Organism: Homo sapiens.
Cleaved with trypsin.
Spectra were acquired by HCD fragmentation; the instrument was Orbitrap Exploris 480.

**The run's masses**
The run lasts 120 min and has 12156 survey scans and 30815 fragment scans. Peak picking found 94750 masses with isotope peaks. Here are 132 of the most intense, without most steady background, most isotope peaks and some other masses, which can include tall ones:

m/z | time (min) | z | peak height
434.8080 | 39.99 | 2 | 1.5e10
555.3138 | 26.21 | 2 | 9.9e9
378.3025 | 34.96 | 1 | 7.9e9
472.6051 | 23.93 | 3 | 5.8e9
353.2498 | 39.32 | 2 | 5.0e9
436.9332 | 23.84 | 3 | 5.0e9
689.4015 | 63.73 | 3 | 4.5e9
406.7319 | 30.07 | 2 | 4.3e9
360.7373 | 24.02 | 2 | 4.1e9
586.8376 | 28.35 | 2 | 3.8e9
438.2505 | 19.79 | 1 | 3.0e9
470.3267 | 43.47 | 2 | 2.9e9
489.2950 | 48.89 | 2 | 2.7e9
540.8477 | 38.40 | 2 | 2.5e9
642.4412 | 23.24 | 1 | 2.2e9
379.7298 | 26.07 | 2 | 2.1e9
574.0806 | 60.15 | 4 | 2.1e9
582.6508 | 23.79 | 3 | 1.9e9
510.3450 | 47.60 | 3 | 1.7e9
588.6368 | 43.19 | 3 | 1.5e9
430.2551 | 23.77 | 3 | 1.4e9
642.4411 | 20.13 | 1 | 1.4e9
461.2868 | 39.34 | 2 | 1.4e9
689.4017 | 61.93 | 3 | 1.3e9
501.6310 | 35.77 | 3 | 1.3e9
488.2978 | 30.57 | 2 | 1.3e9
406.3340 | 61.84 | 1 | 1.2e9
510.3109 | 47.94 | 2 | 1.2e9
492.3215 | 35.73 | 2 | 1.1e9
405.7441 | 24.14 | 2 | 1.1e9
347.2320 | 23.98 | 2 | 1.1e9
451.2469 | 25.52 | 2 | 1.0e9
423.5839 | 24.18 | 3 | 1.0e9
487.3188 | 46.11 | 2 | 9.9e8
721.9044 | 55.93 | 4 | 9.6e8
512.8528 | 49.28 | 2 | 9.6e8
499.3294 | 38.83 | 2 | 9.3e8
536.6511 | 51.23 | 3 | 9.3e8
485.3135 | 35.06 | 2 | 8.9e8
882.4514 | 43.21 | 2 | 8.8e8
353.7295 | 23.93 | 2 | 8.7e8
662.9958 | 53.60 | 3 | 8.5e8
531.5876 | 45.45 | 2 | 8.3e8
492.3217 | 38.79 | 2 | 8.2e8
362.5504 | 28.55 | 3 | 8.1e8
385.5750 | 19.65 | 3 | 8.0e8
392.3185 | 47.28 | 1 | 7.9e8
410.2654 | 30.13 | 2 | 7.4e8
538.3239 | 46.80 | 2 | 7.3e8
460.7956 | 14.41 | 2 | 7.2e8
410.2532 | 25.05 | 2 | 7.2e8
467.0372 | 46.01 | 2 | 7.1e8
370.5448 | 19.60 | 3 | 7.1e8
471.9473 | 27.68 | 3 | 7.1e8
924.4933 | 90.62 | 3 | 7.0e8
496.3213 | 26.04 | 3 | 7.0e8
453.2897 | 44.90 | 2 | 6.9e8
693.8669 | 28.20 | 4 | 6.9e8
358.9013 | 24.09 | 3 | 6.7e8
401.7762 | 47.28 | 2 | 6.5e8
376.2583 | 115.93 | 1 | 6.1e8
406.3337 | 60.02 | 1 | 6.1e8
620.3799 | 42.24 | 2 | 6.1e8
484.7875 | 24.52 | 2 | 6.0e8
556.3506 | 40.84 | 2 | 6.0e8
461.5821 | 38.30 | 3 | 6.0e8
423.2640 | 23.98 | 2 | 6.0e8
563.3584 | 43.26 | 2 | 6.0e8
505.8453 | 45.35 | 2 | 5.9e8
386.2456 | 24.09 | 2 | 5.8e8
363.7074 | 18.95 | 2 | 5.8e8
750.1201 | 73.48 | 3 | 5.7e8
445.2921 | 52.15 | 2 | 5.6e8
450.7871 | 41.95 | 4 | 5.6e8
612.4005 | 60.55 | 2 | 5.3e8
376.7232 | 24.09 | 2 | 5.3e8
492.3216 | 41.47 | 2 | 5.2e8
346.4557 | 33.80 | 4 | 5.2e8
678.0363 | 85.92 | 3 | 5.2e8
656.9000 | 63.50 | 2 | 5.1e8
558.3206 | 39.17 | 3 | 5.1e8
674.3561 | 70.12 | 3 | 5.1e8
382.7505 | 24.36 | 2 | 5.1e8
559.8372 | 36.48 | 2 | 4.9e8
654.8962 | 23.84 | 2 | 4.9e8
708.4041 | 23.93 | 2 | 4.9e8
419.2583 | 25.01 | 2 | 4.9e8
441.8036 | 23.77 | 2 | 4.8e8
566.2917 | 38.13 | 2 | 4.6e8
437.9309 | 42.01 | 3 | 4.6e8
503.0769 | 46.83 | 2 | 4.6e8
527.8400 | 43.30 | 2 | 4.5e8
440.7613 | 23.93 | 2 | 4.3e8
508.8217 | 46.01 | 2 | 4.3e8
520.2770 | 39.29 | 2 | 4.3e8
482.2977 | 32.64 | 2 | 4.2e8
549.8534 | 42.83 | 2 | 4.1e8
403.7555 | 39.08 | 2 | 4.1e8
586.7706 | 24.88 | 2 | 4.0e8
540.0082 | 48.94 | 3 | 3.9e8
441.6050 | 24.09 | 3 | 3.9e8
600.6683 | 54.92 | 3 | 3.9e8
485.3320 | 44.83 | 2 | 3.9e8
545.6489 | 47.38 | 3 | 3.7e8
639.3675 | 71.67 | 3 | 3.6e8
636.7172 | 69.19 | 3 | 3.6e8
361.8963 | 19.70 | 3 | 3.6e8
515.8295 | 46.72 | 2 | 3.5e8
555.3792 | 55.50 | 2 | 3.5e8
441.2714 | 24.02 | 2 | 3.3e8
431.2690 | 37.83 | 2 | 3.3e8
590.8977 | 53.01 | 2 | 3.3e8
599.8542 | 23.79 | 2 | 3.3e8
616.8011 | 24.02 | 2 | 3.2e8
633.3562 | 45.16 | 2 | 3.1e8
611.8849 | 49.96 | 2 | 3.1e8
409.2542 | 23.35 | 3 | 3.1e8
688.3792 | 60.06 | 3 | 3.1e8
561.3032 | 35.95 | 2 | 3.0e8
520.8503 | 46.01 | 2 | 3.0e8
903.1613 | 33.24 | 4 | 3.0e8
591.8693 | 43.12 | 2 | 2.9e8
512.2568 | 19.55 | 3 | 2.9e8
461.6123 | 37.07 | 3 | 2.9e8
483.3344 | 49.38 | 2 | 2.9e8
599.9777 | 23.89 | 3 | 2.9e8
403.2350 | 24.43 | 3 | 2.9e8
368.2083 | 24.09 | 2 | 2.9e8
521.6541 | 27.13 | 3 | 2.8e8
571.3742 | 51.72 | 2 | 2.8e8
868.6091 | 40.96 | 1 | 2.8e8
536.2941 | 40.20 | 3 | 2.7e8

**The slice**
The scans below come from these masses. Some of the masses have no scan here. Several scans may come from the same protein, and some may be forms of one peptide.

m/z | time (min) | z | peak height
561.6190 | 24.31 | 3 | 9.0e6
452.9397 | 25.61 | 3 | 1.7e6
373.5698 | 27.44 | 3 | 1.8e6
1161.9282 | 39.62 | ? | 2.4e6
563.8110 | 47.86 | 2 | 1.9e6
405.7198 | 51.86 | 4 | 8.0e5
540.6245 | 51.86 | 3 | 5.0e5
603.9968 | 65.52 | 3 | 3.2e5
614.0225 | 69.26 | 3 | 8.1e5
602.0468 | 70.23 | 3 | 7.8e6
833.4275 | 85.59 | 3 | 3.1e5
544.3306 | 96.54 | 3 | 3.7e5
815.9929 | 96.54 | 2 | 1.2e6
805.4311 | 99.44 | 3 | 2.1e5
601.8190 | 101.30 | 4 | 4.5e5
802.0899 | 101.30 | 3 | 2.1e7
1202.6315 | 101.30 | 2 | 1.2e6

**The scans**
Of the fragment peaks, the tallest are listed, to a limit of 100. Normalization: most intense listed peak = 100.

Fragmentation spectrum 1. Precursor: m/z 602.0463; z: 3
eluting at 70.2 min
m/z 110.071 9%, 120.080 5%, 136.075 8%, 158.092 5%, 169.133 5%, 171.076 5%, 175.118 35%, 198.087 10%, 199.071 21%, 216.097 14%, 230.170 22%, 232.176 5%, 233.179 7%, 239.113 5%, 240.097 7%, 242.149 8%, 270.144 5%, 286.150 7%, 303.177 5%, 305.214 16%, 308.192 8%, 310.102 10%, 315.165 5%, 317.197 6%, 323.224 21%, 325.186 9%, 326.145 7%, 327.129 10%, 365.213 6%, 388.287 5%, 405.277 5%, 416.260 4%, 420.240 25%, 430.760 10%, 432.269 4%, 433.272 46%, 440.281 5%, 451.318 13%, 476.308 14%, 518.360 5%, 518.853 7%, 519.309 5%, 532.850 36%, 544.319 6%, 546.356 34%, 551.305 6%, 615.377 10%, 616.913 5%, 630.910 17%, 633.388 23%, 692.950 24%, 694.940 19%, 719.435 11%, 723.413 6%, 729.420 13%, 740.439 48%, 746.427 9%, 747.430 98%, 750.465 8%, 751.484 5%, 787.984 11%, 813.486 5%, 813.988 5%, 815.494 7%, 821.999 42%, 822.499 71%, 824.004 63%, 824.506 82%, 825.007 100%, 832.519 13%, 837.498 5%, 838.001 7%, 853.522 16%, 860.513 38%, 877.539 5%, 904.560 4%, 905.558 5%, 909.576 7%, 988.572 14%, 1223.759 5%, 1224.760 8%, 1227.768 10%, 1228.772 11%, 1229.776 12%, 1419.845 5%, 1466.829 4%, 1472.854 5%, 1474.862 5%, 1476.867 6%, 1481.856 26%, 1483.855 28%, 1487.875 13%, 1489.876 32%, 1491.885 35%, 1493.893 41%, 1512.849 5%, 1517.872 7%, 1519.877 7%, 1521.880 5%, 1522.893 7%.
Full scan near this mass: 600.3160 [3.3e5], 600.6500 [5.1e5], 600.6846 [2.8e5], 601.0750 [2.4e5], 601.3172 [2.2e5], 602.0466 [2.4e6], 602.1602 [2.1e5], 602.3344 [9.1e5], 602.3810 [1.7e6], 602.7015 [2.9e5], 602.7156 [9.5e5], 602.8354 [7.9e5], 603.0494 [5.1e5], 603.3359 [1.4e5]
Top candidate: [TMTpro]-DVK[TMTpro]LPVQLQR (prob. 99%)
Source protein: Stomatin (STOM, P27105)
What each peak is: 158.092 is y1-NH3, 175.118 is y1, 286.150 is y2-NH3, 303.177 is y2, 305.214 is intact tag, 416.260 is y3, 420.240 is b1, 476.308 is b3++, 519.309 is b2, 532.850 is b4++, 544.319 is y4, 630.910 is b6++, 692.950 is y9++, 694.940 is b7++, 723.413 is y6-NH3, 740.439 is y6, 751.484 is b8++, 853.522 is y7

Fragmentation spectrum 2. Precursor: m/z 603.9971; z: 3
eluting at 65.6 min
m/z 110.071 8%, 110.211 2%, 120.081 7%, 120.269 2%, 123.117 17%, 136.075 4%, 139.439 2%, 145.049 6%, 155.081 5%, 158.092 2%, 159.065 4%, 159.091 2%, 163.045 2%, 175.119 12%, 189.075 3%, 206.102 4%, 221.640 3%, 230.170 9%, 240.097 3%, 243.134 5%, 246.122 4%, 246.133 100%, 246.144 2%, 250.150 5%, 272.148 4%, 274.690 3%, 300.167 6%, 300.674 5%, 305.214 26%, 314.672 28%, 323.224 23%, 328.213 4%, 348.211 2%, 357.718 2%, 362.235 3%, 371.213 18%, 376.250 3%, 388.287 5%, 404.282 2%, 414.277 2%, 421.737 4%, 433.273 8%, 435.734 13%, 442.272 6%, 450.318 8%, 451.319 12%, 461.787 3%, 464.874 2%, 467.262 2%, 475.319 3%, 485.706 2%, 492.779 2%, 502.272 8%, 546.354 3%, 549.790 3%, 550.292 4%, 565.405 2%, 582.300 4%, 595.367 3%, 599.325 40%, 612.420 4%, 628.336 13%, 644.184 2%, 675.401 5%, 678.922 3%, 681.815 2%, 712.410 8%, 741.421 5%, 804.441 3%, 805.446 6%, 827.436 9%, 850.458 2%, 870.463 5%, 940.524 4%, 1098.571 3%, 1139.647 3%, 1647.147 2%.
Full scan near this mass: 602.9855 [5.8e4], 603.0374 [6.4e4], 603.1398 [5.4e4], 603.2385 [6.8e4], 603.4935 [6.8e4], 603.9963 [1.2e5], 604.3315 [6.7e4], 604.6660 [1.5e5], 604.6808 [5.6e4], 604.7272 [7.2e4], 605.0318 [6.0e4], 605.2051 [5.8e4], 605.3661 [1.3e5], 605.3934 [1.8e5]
Top candidate: [TMTpro]-HGELELDIPGAQAR (prob. 99%)
Source protein: Chondroitin sulfate proteoglycan 4 (CSPG4, Q6UVK1)
What each peak is: 110.071 is imm H, 158.092 is y1-NH3, 175.119 is y1, 221.640 is b1++, 250.150 is b2++, 300.167 is y6++, 305.214 is intact tag, 314.672 is b3++, 371.213 is b4++, 414.277 is a1, 435.734 is b5++, 442.272 is b1, 502.272 is y5, 549.790 is b7++, 550.292 is b7++ M+1, 582.300 is y6-NH3, 599.325 is y6, 628.336 is b3, 712.410 is y7, 741.421 is b4, 827.436 is y8, 870.463 is b5, 940.524 is y9, 1098.571 is b7

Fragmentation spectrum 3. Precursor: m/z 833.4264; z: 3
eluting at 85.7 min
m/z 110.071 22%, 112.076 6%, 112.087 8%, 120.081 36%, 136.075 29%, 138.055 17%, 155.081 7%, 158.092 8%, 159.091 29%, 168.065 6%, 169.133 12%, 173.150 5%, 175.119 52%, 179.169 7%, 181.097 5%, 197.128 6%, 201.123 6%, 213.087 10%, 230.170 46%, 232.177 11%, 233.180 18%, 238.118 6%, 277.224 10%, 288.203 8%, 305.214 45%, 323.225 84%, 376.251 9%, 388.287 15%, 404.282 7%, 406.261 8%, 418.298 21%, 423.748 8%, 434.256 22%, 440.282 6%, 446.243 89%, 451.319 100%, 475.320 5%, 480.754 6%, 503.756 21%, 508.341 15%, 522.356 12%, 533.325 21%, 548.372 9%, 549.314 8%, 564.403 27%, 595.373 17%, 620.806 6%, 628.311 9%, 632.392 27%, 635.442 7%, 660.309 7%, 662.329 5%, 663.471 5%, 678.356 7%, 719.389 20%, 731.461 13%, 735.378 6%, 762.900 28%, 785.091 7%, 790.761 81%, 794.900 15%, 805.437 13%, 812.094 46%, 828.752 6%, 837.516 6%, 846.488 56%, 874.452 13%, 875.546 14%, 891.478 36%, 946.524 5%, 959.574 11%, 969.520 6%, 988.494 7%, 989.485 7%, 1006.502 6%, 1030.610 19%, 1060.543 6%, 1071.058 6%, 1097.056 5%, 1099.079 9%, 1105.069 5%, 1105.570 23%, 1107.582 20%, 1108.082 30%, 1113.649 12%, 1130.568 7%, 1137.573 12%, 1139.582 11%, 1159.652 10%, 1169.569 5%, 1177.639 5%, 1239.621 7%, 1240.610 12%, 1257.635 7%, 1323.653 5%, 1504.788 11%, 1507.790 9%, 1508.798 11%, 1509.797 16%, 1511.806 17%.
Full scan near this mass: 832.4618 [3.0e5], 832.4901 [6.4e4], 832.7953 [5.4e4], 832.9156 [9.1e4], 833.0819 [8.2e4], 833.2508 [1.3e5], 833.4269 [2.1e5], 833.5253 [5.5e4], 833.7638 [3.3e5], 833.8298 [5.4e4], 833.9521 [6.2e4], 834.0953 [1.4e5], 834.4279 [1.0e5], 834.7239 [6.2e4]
Top candidate: [TMTpro]-EVVVDLAM[Oxidation]PM[Oxidation]ADGREFNLR (prob. 99%)
Source protein: Prostacyclin synthase (PTGIS, Q16647)
What each peak is: 112.087 is imm R-NH3, 120.081 is imm F, 158.092 is y1-NH3, 175.119 is y1, 288.203 is y2, 305.214 is intact tag, 406.261 is a1, 434.256 is b1, 446.243 is y7++, 503.756 is y8++, 533.325 is b2, 549.314 is y4, 632.392 is b3, 678.356 is y5, 731.461 is b4, 812.094 is precursor-CH4SO+++, 846.488 is b5, 874.452 is y7-NH3, 891.478 is y7, 959.574 is b6, 988.494 is y8-H2O, 989.485 is y8-NH3, 1006.502 is y8, 1030.610 is b7, 1113.649 is b8-CH4SO, 1177.639 is b8, 1257.635 is y11-CH4SO

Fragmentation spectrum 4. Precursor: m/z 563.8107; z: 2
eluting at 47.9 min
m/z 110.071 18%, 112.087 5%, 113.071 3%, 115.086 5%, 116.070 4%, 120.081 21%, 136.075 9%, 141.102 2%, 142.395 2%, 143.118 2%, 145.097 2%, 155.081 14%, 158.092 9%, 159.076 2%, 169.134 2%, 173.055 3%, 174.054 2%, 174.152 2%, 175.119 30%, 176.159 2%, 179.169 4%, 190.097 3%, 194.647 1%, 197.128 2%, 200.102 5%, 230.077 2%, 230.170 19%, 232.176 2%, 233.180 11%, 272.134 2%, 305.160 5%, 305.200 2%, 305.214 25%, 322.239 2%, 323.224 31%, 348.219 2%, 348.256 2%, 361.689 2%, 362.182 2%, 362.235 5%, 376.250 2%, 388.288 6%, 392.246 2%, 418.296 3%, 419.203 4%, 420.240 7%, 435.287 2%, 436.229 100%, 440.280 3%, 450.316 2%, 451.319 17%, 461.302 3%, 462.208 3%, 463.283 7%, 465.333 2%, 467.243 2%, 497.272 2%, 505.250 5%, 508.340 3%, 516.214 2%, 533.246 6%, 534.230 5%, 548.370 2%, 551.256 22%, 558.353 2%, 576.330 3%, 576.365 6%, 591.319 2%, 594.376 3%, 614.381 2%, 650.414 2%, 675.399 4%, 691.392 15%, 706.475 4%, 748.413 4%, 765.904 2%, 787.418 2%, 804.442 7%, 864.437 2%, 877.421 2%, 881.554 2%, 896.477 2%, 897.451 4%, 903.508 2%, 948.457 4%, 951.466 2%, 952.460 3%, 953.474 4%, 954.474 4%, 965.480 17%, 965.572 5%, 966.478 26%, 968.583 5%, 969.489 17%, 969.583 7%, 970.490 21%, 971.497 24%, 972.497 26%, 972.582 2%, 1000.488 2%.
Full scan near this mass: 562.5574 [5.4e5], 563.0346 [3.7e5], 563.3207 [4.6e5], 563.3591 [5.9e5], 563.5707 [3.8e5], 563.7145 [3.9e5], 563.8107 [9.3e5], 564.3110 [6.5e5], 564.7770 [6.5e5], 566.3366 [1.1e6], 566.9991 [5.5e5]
Top candidate: [TMTpro]-GTLDGGFR (prob. 98%)
Source protein: Chondroitin sulfate proteoglycan 4 (CSPG4, Q6UVK1)
What each peak is: 112.087 is imm R-NH3, 120.081 is imm F, 158.092 is y1-NH3, 175.119 is y1, 230.077 is internal DGG, 305.160 is y2-NH3, 305.214 is intact tag, 362.182 is y3-NH3, 362.235 is b1, 419.203 is y4-NH3, 435.287 is a2, 436.229 is y4, 463.283 is b2, 533.246 is y5-H2O, 534.230 is y5-NH3, 548.370 is a3, 551.256 is y5, 558.353 is b3-H2O, 576.365 is b3, 691.392 is b4, 748.413 is b5, 787.418 is b6-H2O

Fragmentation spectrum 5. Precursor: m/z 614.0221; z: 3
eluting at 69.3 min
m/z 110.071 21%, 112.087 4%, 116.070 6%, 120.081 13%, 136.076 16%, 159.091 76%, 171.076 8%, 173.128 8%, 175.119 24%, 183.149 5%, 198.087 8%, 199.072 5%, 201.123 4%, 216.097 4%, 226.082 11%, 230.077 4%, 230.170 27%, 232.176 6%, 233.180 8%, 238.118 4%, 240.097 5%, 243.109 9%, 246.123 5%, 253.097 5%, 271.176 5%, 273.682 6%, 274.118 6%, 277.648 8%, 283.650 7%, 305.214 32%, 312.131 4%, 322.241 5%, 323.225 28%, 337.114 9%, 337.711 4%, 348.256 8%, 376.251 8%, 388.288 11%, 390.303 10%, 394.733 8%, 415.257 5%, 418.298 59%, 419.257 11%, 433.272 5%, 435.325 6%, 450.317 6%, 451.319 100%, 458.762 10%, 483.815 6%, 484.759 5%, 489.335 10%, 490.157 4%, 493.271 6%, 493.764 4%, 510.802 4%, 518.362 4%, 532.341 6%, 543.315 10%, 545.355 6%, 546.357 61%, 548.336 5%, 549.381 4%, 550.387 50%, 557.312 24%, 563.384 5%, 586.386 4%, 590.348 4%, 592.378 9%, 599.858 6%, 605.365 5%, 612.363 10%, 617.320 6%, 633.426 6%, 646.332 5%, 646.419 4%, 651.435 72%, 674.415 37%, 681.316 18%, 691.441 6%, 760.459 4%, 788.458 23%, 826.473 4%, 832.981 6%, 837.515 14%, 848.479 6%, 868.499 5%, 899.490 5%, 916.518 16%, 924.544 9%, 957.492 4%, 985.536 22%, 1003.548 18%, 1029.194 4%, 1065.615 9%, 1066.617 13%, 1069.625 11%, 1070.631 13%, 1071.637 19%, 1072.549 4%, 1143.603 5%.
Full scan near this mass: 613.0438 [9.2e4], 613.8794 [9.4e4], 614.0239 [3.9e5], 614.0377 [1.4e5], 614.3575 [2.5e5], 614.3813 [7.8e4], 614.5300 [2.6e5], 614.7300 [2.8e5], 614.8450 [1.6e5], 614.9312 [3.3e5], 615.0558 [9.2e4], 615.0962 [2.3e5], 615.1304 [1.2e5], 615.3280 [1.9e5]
Top candidate: [TMTpro]-LQQNQSWTVK[TMTpro] (prob. 99%)
Source protein: F-box only protein 50 (NCCRP1, Q6ZVX7)
What each peak is: 159.091 is imm W, 173.128 is internal TV-CO, 198.087 is internal QS-H2O, 201.123 is internal TV, 216.097 is internal QS, 243.109 is internal QN, 246.123 is internal SW-CO, 274.118 is internal SW, 305.214 is intact tag, 390.303 is a1, 418.298 is b1, 419.257 is y4++, 451.319 is y1, 518.362 is a2, 546.357 is b2, 550.387 is y2, 633.426 is y3-H2O, 646.419 is a3, 651.435 is y3, 674.415 is b3, 760.459 is a4, 788.458 is b4, 837.515 is y4, 899.490 is b5-NH3, 916.518 is b5, 924.544 is y5, 985.536 is b6-H2O, 1003.548 is b6

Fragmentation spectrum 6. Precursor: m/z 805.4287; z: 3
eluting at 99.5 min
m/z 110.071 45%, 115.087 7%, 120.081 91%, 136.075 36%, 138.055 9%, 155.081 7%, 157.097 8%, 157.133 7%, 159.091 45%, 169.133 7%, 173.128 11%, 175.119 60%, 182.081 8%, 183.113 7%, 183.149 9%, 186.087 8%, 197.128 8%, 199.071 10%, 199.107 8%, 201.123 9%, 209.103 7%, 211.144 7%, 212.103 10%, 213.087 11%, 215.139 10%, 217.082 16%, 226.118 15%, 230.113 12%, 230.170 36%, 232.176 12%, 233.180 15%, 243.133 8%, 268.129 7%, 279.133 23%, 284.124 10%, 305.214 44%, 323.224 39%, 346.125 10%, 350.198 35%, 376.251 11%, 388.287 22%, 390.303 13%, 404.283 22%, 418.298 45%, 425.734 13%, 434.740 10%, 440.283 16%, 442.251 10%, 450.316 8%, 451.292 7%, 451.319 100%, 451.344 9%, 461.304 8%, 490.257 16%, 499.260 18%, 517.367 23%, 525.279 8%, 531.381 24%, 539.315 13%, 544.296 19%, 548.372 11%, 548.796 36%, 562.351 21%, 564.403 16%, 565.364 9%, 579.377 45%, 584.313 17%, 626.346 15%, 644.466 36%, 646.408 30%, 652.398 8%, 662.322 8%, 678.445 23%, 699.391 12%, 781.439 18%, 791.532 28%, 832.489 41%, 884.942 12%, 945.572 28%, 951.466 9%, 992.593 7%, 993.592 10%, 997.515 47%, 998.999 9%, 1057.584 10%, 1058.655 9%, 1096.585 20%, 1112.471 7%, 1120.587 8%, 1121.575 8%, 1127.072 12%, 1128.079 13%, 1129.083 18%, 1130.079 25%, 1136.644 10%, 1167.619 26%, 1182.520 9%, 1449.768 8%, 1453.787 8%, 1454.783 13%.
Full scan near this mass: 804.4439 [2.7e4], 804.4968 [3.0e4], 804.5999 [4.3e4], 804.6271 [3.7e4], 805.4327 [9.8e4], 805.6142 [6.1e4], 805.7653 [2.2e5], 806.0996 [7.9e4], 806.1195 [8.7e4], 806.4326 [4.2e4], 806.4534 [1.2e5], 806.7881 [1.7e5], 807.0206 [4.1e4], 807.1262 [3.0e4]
Top candidate: [TMTpro]-LVEWIIVQ[Deamidated]C[Carbamidomethyl]GPDVGRPDR (prob. 65%)
Source protein: Transgelin (TAGLN, Q01995), if the peptide is right
What each peak is: 159.091 is imm W, 175.119 is y1, 305.214 is intact tag, 350.198 is y6++, 390.303 is a1, 418.298 is b1, 517.367 is b2, 525.279 is internal PDVGR, 646.408 is b3, 699.391 is y6, 832.489 is b4, 884.942 is y15++, 945.572 is b5, 951.466 is y9-NH3, 998.999 is y17++, 1058.655 is b6, 1120.587 is b17++

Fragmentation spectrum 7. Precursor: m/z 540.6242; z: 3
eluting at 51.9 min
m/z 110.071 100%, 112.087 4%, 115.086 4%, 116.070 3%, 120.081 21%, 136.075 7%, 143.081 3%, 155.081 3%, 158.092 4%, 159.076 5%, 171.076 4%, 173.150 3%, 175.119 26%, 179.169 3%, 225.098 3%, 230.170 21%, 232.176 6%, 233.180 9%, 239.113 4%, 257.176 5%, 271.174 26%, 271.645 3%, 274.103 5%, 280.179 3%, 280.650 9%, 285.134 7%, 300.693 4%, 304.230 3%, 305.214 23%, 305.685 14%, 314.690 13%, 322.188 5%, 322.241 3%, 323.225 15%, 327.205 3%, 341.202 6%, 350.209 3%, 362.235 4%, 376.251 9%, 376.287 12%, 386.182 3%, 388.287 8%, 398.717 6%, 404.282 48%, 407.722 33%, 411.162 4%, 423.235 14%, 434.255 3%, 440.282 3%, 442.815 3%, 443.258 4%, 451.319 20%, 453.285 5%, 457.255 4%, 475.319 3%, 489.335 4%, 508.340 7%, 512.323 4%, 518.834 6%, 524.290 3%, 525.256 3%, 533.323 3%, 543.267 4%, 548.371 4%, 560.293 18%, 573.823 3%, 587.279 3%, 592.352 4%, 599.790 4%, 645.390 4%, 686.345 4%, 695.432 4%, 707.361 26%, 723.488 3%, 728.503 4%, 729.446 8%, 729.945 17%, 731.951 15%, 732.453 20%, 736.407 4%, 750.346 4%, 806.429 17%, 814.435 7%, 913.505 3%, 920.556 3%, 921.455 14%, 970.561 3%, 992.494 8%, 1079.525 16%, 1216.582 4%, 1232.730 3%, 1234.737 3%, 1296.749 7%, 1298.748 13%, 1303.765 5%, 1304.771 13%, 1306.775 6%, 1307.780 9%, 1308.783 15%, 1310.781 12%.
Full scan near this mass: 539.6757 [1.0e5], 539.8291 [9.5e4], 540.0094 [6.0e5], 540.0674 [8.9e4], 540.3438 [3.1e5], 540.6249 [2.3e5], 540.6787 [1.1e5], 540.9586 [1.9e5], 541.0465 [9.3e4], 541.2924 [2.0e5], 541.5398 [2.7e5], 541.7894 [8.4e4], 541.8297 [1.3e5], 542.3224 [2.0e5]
Top candidate: [TMTpro]-VHSADVFHTFR (prob. 99%)
Source protein: Prostacyclin synthase (PTGIS, Q16647)
What each peak is: 110.071 is imm H, 112.087 is imm R-NH3, 120.081 is imm F, 158.092 is y1-NH3, 159.076 is internal SA, 175.119 is y1, 225.098 is internal HS, 239.113 is internal HT, 271.174 is b2++, 271.645 is y4-H2O++, 274.103 is internal SAD, 280.650 is y4++, 285.134 is internal FH, 305.214 is intact tag, 305.685 is b3-H2O++, 314.690 is b3++, 322.188 is y2, 341.202 is b4-H2O++, 350.209 is b4++, 376.287 is a1, 386.182 is internal FHT, 398.717 is b5-H2O++, 404.282 is b1, 407.722 is b5++, 411.162 is internal HSAD, 423.235 is y3, 457.255 is b6++, 543.267 is y4-NH3, 560.293 is y4, 599.790 is y10-H2O++, 707.361 is y5, 806.429 is y6, 814.435 is b5, 913.505 is b6, 921.455 is y7, 992.494 is y8, 1079.525 is y9, 1216.582 is y10

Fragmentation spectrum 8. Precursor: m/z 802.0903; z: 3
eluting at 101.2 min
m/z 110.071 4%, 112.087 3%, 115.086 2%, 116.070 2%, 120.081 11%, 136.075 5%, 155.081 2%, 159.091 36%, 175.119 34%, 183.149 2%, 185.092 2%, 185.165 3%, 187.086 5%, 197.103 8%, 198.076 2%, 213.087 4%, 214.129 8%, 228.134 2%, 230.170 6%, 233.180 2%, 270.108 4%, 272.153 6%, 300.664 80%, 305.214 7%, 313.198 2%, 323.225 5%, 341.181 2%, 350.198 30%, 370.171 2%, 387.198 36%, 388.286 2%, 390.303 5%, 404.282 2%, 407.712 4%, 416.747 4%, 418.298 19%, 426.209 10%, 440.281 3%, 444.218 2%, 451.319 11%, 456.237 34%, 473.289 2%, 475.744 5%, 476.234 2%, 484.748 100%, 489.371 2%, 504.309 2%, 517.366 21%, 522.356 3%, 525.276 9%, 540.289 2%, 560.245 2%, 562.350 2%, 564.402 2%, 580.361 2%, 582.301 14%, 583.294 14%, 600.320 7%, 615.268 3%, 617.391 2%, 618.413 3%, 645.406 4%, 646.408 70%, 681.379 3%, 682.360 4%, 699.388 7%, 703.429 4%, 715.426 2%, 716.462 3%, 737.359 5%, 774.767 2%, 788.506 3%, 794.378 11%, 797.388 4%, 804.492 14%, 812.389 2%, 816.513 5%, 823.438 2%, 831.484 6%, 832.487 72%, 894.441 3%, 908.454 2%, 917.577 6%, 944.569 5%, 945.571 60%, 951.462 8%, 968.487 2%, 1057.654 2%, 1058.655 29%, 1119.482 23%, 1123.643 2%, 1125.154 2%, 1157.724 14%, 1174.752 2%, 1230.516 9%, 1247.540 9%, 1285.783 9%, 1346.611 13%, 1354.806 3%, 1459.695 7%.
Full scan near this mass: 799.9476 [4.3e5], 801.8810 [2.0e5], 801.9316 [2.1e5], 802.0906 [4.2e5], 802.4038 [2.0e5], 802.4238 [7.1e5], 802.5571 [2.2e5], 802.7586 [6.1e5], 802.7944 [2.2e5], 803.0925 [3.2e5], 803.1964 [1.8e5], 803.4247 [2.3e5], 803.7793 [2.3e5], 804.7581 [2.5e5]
Top candidate: [TMTpro]-LVEWIIVQC[Trioxidation]GPDVGRPDR (prob. 90%)
Source protein: Transgelin (TAGLN, Q01995)
What each peak is: 112.087 is imm R-NH3, 155.081 is internal GP, 159.091 is imm W, 175.119 is y1, 185.092 is internal PD-CO, 213.087 is internal PD, 214.129 is internal GR, 228.134 is internal VQ, 270.108 is internal GPD, 272.153 is y4++, 300.664 is y5++, 305.214 is intact tag, 313.198 is internal VGR, 350.198 is y6++, 370.171 is y3-NH3, 387.198 is y3, 390.303 is a1, 407.712 is y7++, 418.298 is b1, 426.209 is internal GRPD, 456.237 is y8++, 475.744 is y9-H2O++, 476.234 is y9-NH3++, 484.748 is y9++, 489.371 is a2, 517.366 is b2, 525.276 is internal PDVGR, 560.245 is y10++, 583.294 is y5-NH3, 600.320 is y5, 615.268 is y11-H2O++, 618.413 is a3, 646.408 is b3, 681.379 is y6-H2O, 682.360 is y6-NH3, 699.388 is y6, 797.388 is y7-NH3, 804.492 is a4, 832.487 is b4, 894.441 is y8-NH3, 917.577 is a5, 945.571 is b5, 951.462 is y9-NH3, 968.487 is y9, 1058.655 is b6, 1119.482 is y10, 1157.724 is b7, 1230.516 is y11-NH3, 1247.540 is y11, 1285.783 is b8, 1346.611 is y12, 1459.695 is y13

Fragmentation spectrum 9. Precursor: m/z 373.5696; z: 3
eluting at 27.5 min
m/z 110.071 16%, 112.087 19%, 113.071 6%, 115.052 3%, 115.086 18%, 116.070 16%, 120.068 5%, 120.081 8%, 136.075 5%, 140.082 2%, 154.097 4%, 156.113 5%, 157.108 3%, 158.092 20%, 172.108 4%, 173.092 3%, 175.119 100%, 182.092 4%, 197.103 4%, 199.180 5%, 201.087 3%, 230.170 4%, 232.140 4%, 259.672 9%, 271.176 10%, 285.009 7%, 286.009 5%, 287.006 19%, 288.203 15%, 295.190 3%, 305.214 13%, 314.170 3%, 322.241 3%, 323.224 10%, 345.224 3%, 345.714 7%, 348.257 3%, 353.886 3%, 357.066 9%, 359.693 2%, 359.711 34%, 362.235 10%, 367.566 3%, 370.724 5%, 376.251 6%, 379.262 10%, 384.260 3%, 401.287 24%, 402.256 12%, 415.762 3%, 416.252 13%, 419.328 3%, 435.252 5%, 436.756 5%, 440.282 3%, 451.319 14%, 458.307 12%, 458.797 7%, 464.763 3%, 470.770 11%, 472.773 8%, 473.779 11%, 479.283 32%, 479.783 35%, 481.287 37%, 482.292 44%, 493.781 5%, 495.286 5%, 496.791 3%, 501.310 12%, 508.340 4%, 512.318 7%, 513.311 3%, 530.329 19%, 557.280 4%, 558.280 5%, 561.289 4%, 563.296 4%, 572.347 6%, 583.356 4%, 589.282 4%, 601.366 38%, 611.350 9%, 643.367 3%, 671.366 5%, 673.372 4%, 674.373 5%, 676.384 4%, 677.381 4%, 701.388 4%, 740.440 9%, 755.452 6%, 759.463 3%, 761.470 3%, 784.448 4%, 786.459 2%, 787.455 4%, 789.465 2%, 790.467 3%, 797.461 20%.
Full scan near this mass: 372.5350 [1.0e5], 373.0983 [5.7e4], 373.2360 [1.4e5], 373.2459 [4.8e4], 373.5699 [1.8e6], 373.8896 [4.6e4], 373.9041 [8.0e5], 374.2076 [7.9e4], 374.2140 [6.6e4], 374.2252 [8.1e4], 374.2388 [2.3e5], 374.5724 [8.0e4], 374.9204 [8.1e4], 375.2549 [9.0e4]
Top candidate: [TMTpro]-GRAEIIR (prob. 95%)
Source protein: Hematopoietic prostaglandin D synthase (HPGDS, O60760)
What each peak is: 112.087 is imm R-NH3, 157.108 is y1-H2O, 158.092 is y1-NH3, 175.119 is y1, 259.672 is b2++, 271.176 is y2-NH3, 288.203 is y2, 295.190 is b3++, 305.214 is intact tag, 314.170 is internal AEI, 359.711 is b4++, 362.235 is b1, 367.566 is precursor-H2O+++, 370.724 is y6-NH3++, 384.260 is y3-NH3, 401.287 is y3, 416.252 is b5++, 501.310 is b2-NH3, 512.318 is y4-H2O, 530.329 is y4, 572.347 is b3-NH3, 583.356 is y5-H2O, 601.366 is y5, 701.388 is b4-NH3, 740.440 is y6-NH3

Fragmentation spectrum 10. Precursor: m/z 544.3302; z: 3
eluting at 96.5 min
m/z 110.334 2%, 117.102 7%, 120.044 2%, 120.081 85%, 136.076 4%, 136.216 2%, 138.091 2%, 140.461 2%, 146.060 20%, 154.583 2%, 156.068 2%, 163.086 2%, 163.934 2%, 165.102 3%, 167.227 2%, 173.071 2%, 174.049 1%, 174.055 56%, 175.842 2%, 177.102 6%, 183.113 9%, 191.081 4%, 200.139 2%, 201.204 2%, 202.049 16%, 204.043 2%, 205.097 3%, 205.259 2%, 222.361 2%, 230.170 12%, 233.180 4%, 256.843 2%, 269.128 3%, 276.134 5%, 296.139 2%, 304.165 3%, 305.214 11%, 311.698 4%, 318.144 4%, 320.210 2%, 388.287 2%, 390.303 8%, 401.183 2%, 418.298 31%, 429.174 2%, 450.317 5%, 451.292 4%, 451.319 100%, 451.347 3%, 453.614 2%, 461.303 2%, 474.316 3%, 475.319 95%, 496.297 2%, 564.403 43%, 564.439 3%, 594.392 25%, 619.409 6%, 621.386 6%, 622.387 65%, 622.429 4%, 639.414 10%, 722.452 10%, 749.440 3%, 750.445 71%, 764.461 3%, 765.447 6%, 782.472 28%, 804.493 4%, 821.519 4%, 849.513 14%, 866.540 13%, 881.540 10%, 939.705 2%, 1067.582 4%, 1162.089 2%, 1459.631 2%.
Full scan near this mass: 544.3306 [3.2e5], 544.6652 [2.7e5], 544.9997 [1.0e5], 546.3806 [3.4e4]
Top candidate: [TMTpro]-LGFQVW[Dioxidation]LK[TMTpro] (prob. 90%)
Source protein: Transgelin (TAGLN, Q01995)
What each peak is: 120.081 is imm F, 177.102 is internal GF-CO, 205.097 is internal GF, 276.134 is internal FQ, 305.214 is intact tag, 318.144 is internal VW[Dioxidation], 390.303 is a1, 418.298 is b1, 451.319 is y1, 475.319 is b2, 564.403 is y2, 594.392 is a3, 622.387 is b3, 722.452 is a4, 750.445 is b4, 764.461 is y3-H2O, 765.447 is y3-NH3, 782.472 is y3, 821.519 is a5, 849.513 is b5, 881.540 is y4, 1067.582 is b6

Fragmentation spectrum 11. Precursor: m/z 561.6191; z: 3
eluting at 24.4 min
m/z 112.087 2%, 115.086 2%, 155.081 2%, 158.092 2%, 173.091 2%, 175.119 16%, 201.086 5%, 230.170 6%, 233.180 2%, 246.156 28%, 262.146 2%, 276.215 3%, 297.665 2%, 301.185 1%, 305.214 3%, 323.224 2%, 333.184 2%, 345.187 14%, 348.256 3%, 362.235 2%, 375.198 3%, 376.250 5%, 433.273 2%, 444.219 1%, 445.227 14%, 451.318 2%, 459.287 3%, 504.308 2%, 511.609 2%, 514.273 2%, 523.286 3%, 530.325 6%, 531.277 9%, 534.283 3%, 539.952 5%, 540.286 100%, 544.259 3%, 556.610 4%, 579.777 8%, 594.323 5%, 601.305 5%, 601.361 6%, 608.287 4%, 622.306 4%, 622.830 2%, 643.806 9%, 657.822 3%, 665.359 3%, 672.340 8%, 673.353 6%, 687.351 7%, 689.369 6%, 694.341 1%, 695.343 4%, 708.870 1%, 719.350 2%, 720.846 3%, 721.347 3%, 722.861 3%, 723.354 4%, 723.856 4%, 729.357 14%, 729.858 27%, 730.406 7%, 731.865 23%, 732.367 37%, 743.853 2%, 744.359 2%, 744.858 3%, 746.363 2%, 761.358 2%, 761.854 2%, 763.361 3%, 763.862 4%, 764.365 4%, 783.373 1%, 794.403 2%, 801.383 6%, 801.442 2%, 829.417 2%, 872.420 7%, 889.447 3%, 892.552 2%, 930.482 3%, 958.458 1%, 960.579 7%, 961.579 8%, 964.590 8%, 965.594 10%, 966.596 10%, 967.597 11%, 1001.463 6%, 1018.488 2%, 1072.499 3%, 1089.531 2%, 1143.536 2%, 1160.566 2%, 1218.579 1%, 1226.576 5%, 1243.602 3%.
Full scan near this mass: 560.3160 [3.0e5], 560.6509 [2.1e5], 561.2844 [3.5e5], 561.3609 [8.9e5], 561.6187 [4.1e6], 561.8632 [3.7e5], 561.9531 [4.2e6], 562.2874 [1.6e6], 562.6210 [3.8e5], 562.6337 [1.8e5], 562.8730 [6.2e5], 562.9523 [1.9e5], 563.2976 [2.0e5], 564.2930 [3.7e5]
Top candidate: [TMTpro]-AM[Oxidation]AAEAEASREAR (prob. 99%)
Source protein: Stomatin (STOM, P27105)
What each peak is: 112.087 is imm R-NH3, 158.092 is y1-NH3, 175.119 is y1, 246.156 is y2, 305.214 is intact tag, 345.187 is y6++, 348.256 is a1, 375.198 is y3, 376.250 is b1, 444.219 is internal EASR, 445.227 is y8++, 459.287 is b2-CH4SO, 514.273 is y4-NH3, 523.286 is b2, 530.325 is b3-CH4SO, 540.286 is precursor-CH4SO+++, 594.323 is b3, 601.305 is y5-NH3, 601.361 is b4-CH4SO, 665.359 is b4, 672.340 is y6-NH3, 689.369 is y6, 719.350 is b11++, 730.406 is b5-CH4SO, 794.403 is b5, 801.383 is y7-NH3, 801.442 is b6-CH4SO, 872.420 is y8-NH3, 889.447 is y8, 930.482 is b7-CH4SO, 1001.463 is y9-NH3, 1018.488 is y9, 1072.499 is y10-NH3, 1089.531 is y10, 1143.536 is y11-NH3, 1160.566 is y11, 1243.602 is y12-CH4SO

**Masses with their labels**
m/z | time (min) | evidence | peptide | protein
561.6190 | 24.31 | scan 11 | [TMTpro]-AM[Oxidation]AAEAEASREAR | STOM
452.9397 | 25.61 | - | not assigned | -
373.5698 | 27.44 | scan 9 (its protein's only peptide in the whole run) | [TMTpro]-GRAEIIR | HPGDS (rests on one peptide)
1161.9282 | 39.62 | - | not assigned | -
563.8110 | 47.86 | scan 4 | [TMTpro]-GTLDGGFR | CSPG4
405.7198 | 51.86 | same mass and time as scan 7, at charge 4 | [TMTpro]-VHSADVFHTFR | PTGIS
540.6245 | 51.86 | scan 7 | [TMTpro]-VHSADVFHTFR | PTGIS
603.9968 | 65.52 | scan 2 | [TMTpro]-HGELELDIPGAQAR | CSPG4
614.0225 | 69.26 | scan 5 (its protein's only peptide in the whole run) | [TMTpro]-LQQNQSWTVK[TMTpro] | NCCRP1 (rests on one peptide)
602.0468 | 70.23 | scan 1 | [TMTpro]-DVK[TMTpro]LPVQLQR | STOM
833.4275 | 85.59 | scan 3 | [TMTpro]-EVVVDLAM[Oxidation]PM[Oxidation]ADGREFNLR | PTGIS
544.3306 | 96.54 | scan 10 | [TMTpro]-LGFQVW[Dioxidation]LK[TMTpro] | TAGLN
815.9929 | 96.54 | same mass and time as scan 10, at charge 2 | [TMTpro]-LGFQVW[Dioxidation]LK[TMTpro] | TAGLN
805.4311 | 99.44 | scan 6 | [TMTpro]-LVEWIIVQ[Deamidated]C[Carbamidomethyl]GPDVGRPDR (uncertain) | TAGLN, if the peptide is right
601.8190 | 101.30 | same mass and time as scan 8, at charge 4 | [TMTpro]-LVEWIIVQC[Trioxidation]GPDVGRPDR | TAGLN
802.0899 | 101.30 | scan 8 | [TMTpro]-LVEWIIVQC[Trioxidation]GPDVGRPDR | TAGLN
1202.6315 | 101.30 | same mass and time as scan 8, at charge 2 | [TMTpro]-LVEWIIVQC[Trioxidation]GPDVGRPDR | TAGLN

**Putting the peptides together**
- Scans 1 and 11: 2 peptides of Stomatin (STOM, P27105). These scans cover residues 196-218 of its 288 residues.
- Scans 2 and 4: 2 peptides of Chondroitin sulfate proteoglycan 4 (CSPG4, Q6UVK1). These scans cover residues 478-491 and 1550-1557 of its 2322 residues.
- Scans 3 and 7: 2 peptides of Prostacyclin synthase (PTGIS, Q16647). These scans cover residues 198-208 and 360-378 of its 500 residues.
- Scans 8 and 10: 2 peptides of Transgelin (TAGLN, Q01995). These scans cover residues 30-47 and 50-57 of its 201 residues. Scan 6 may belong here too.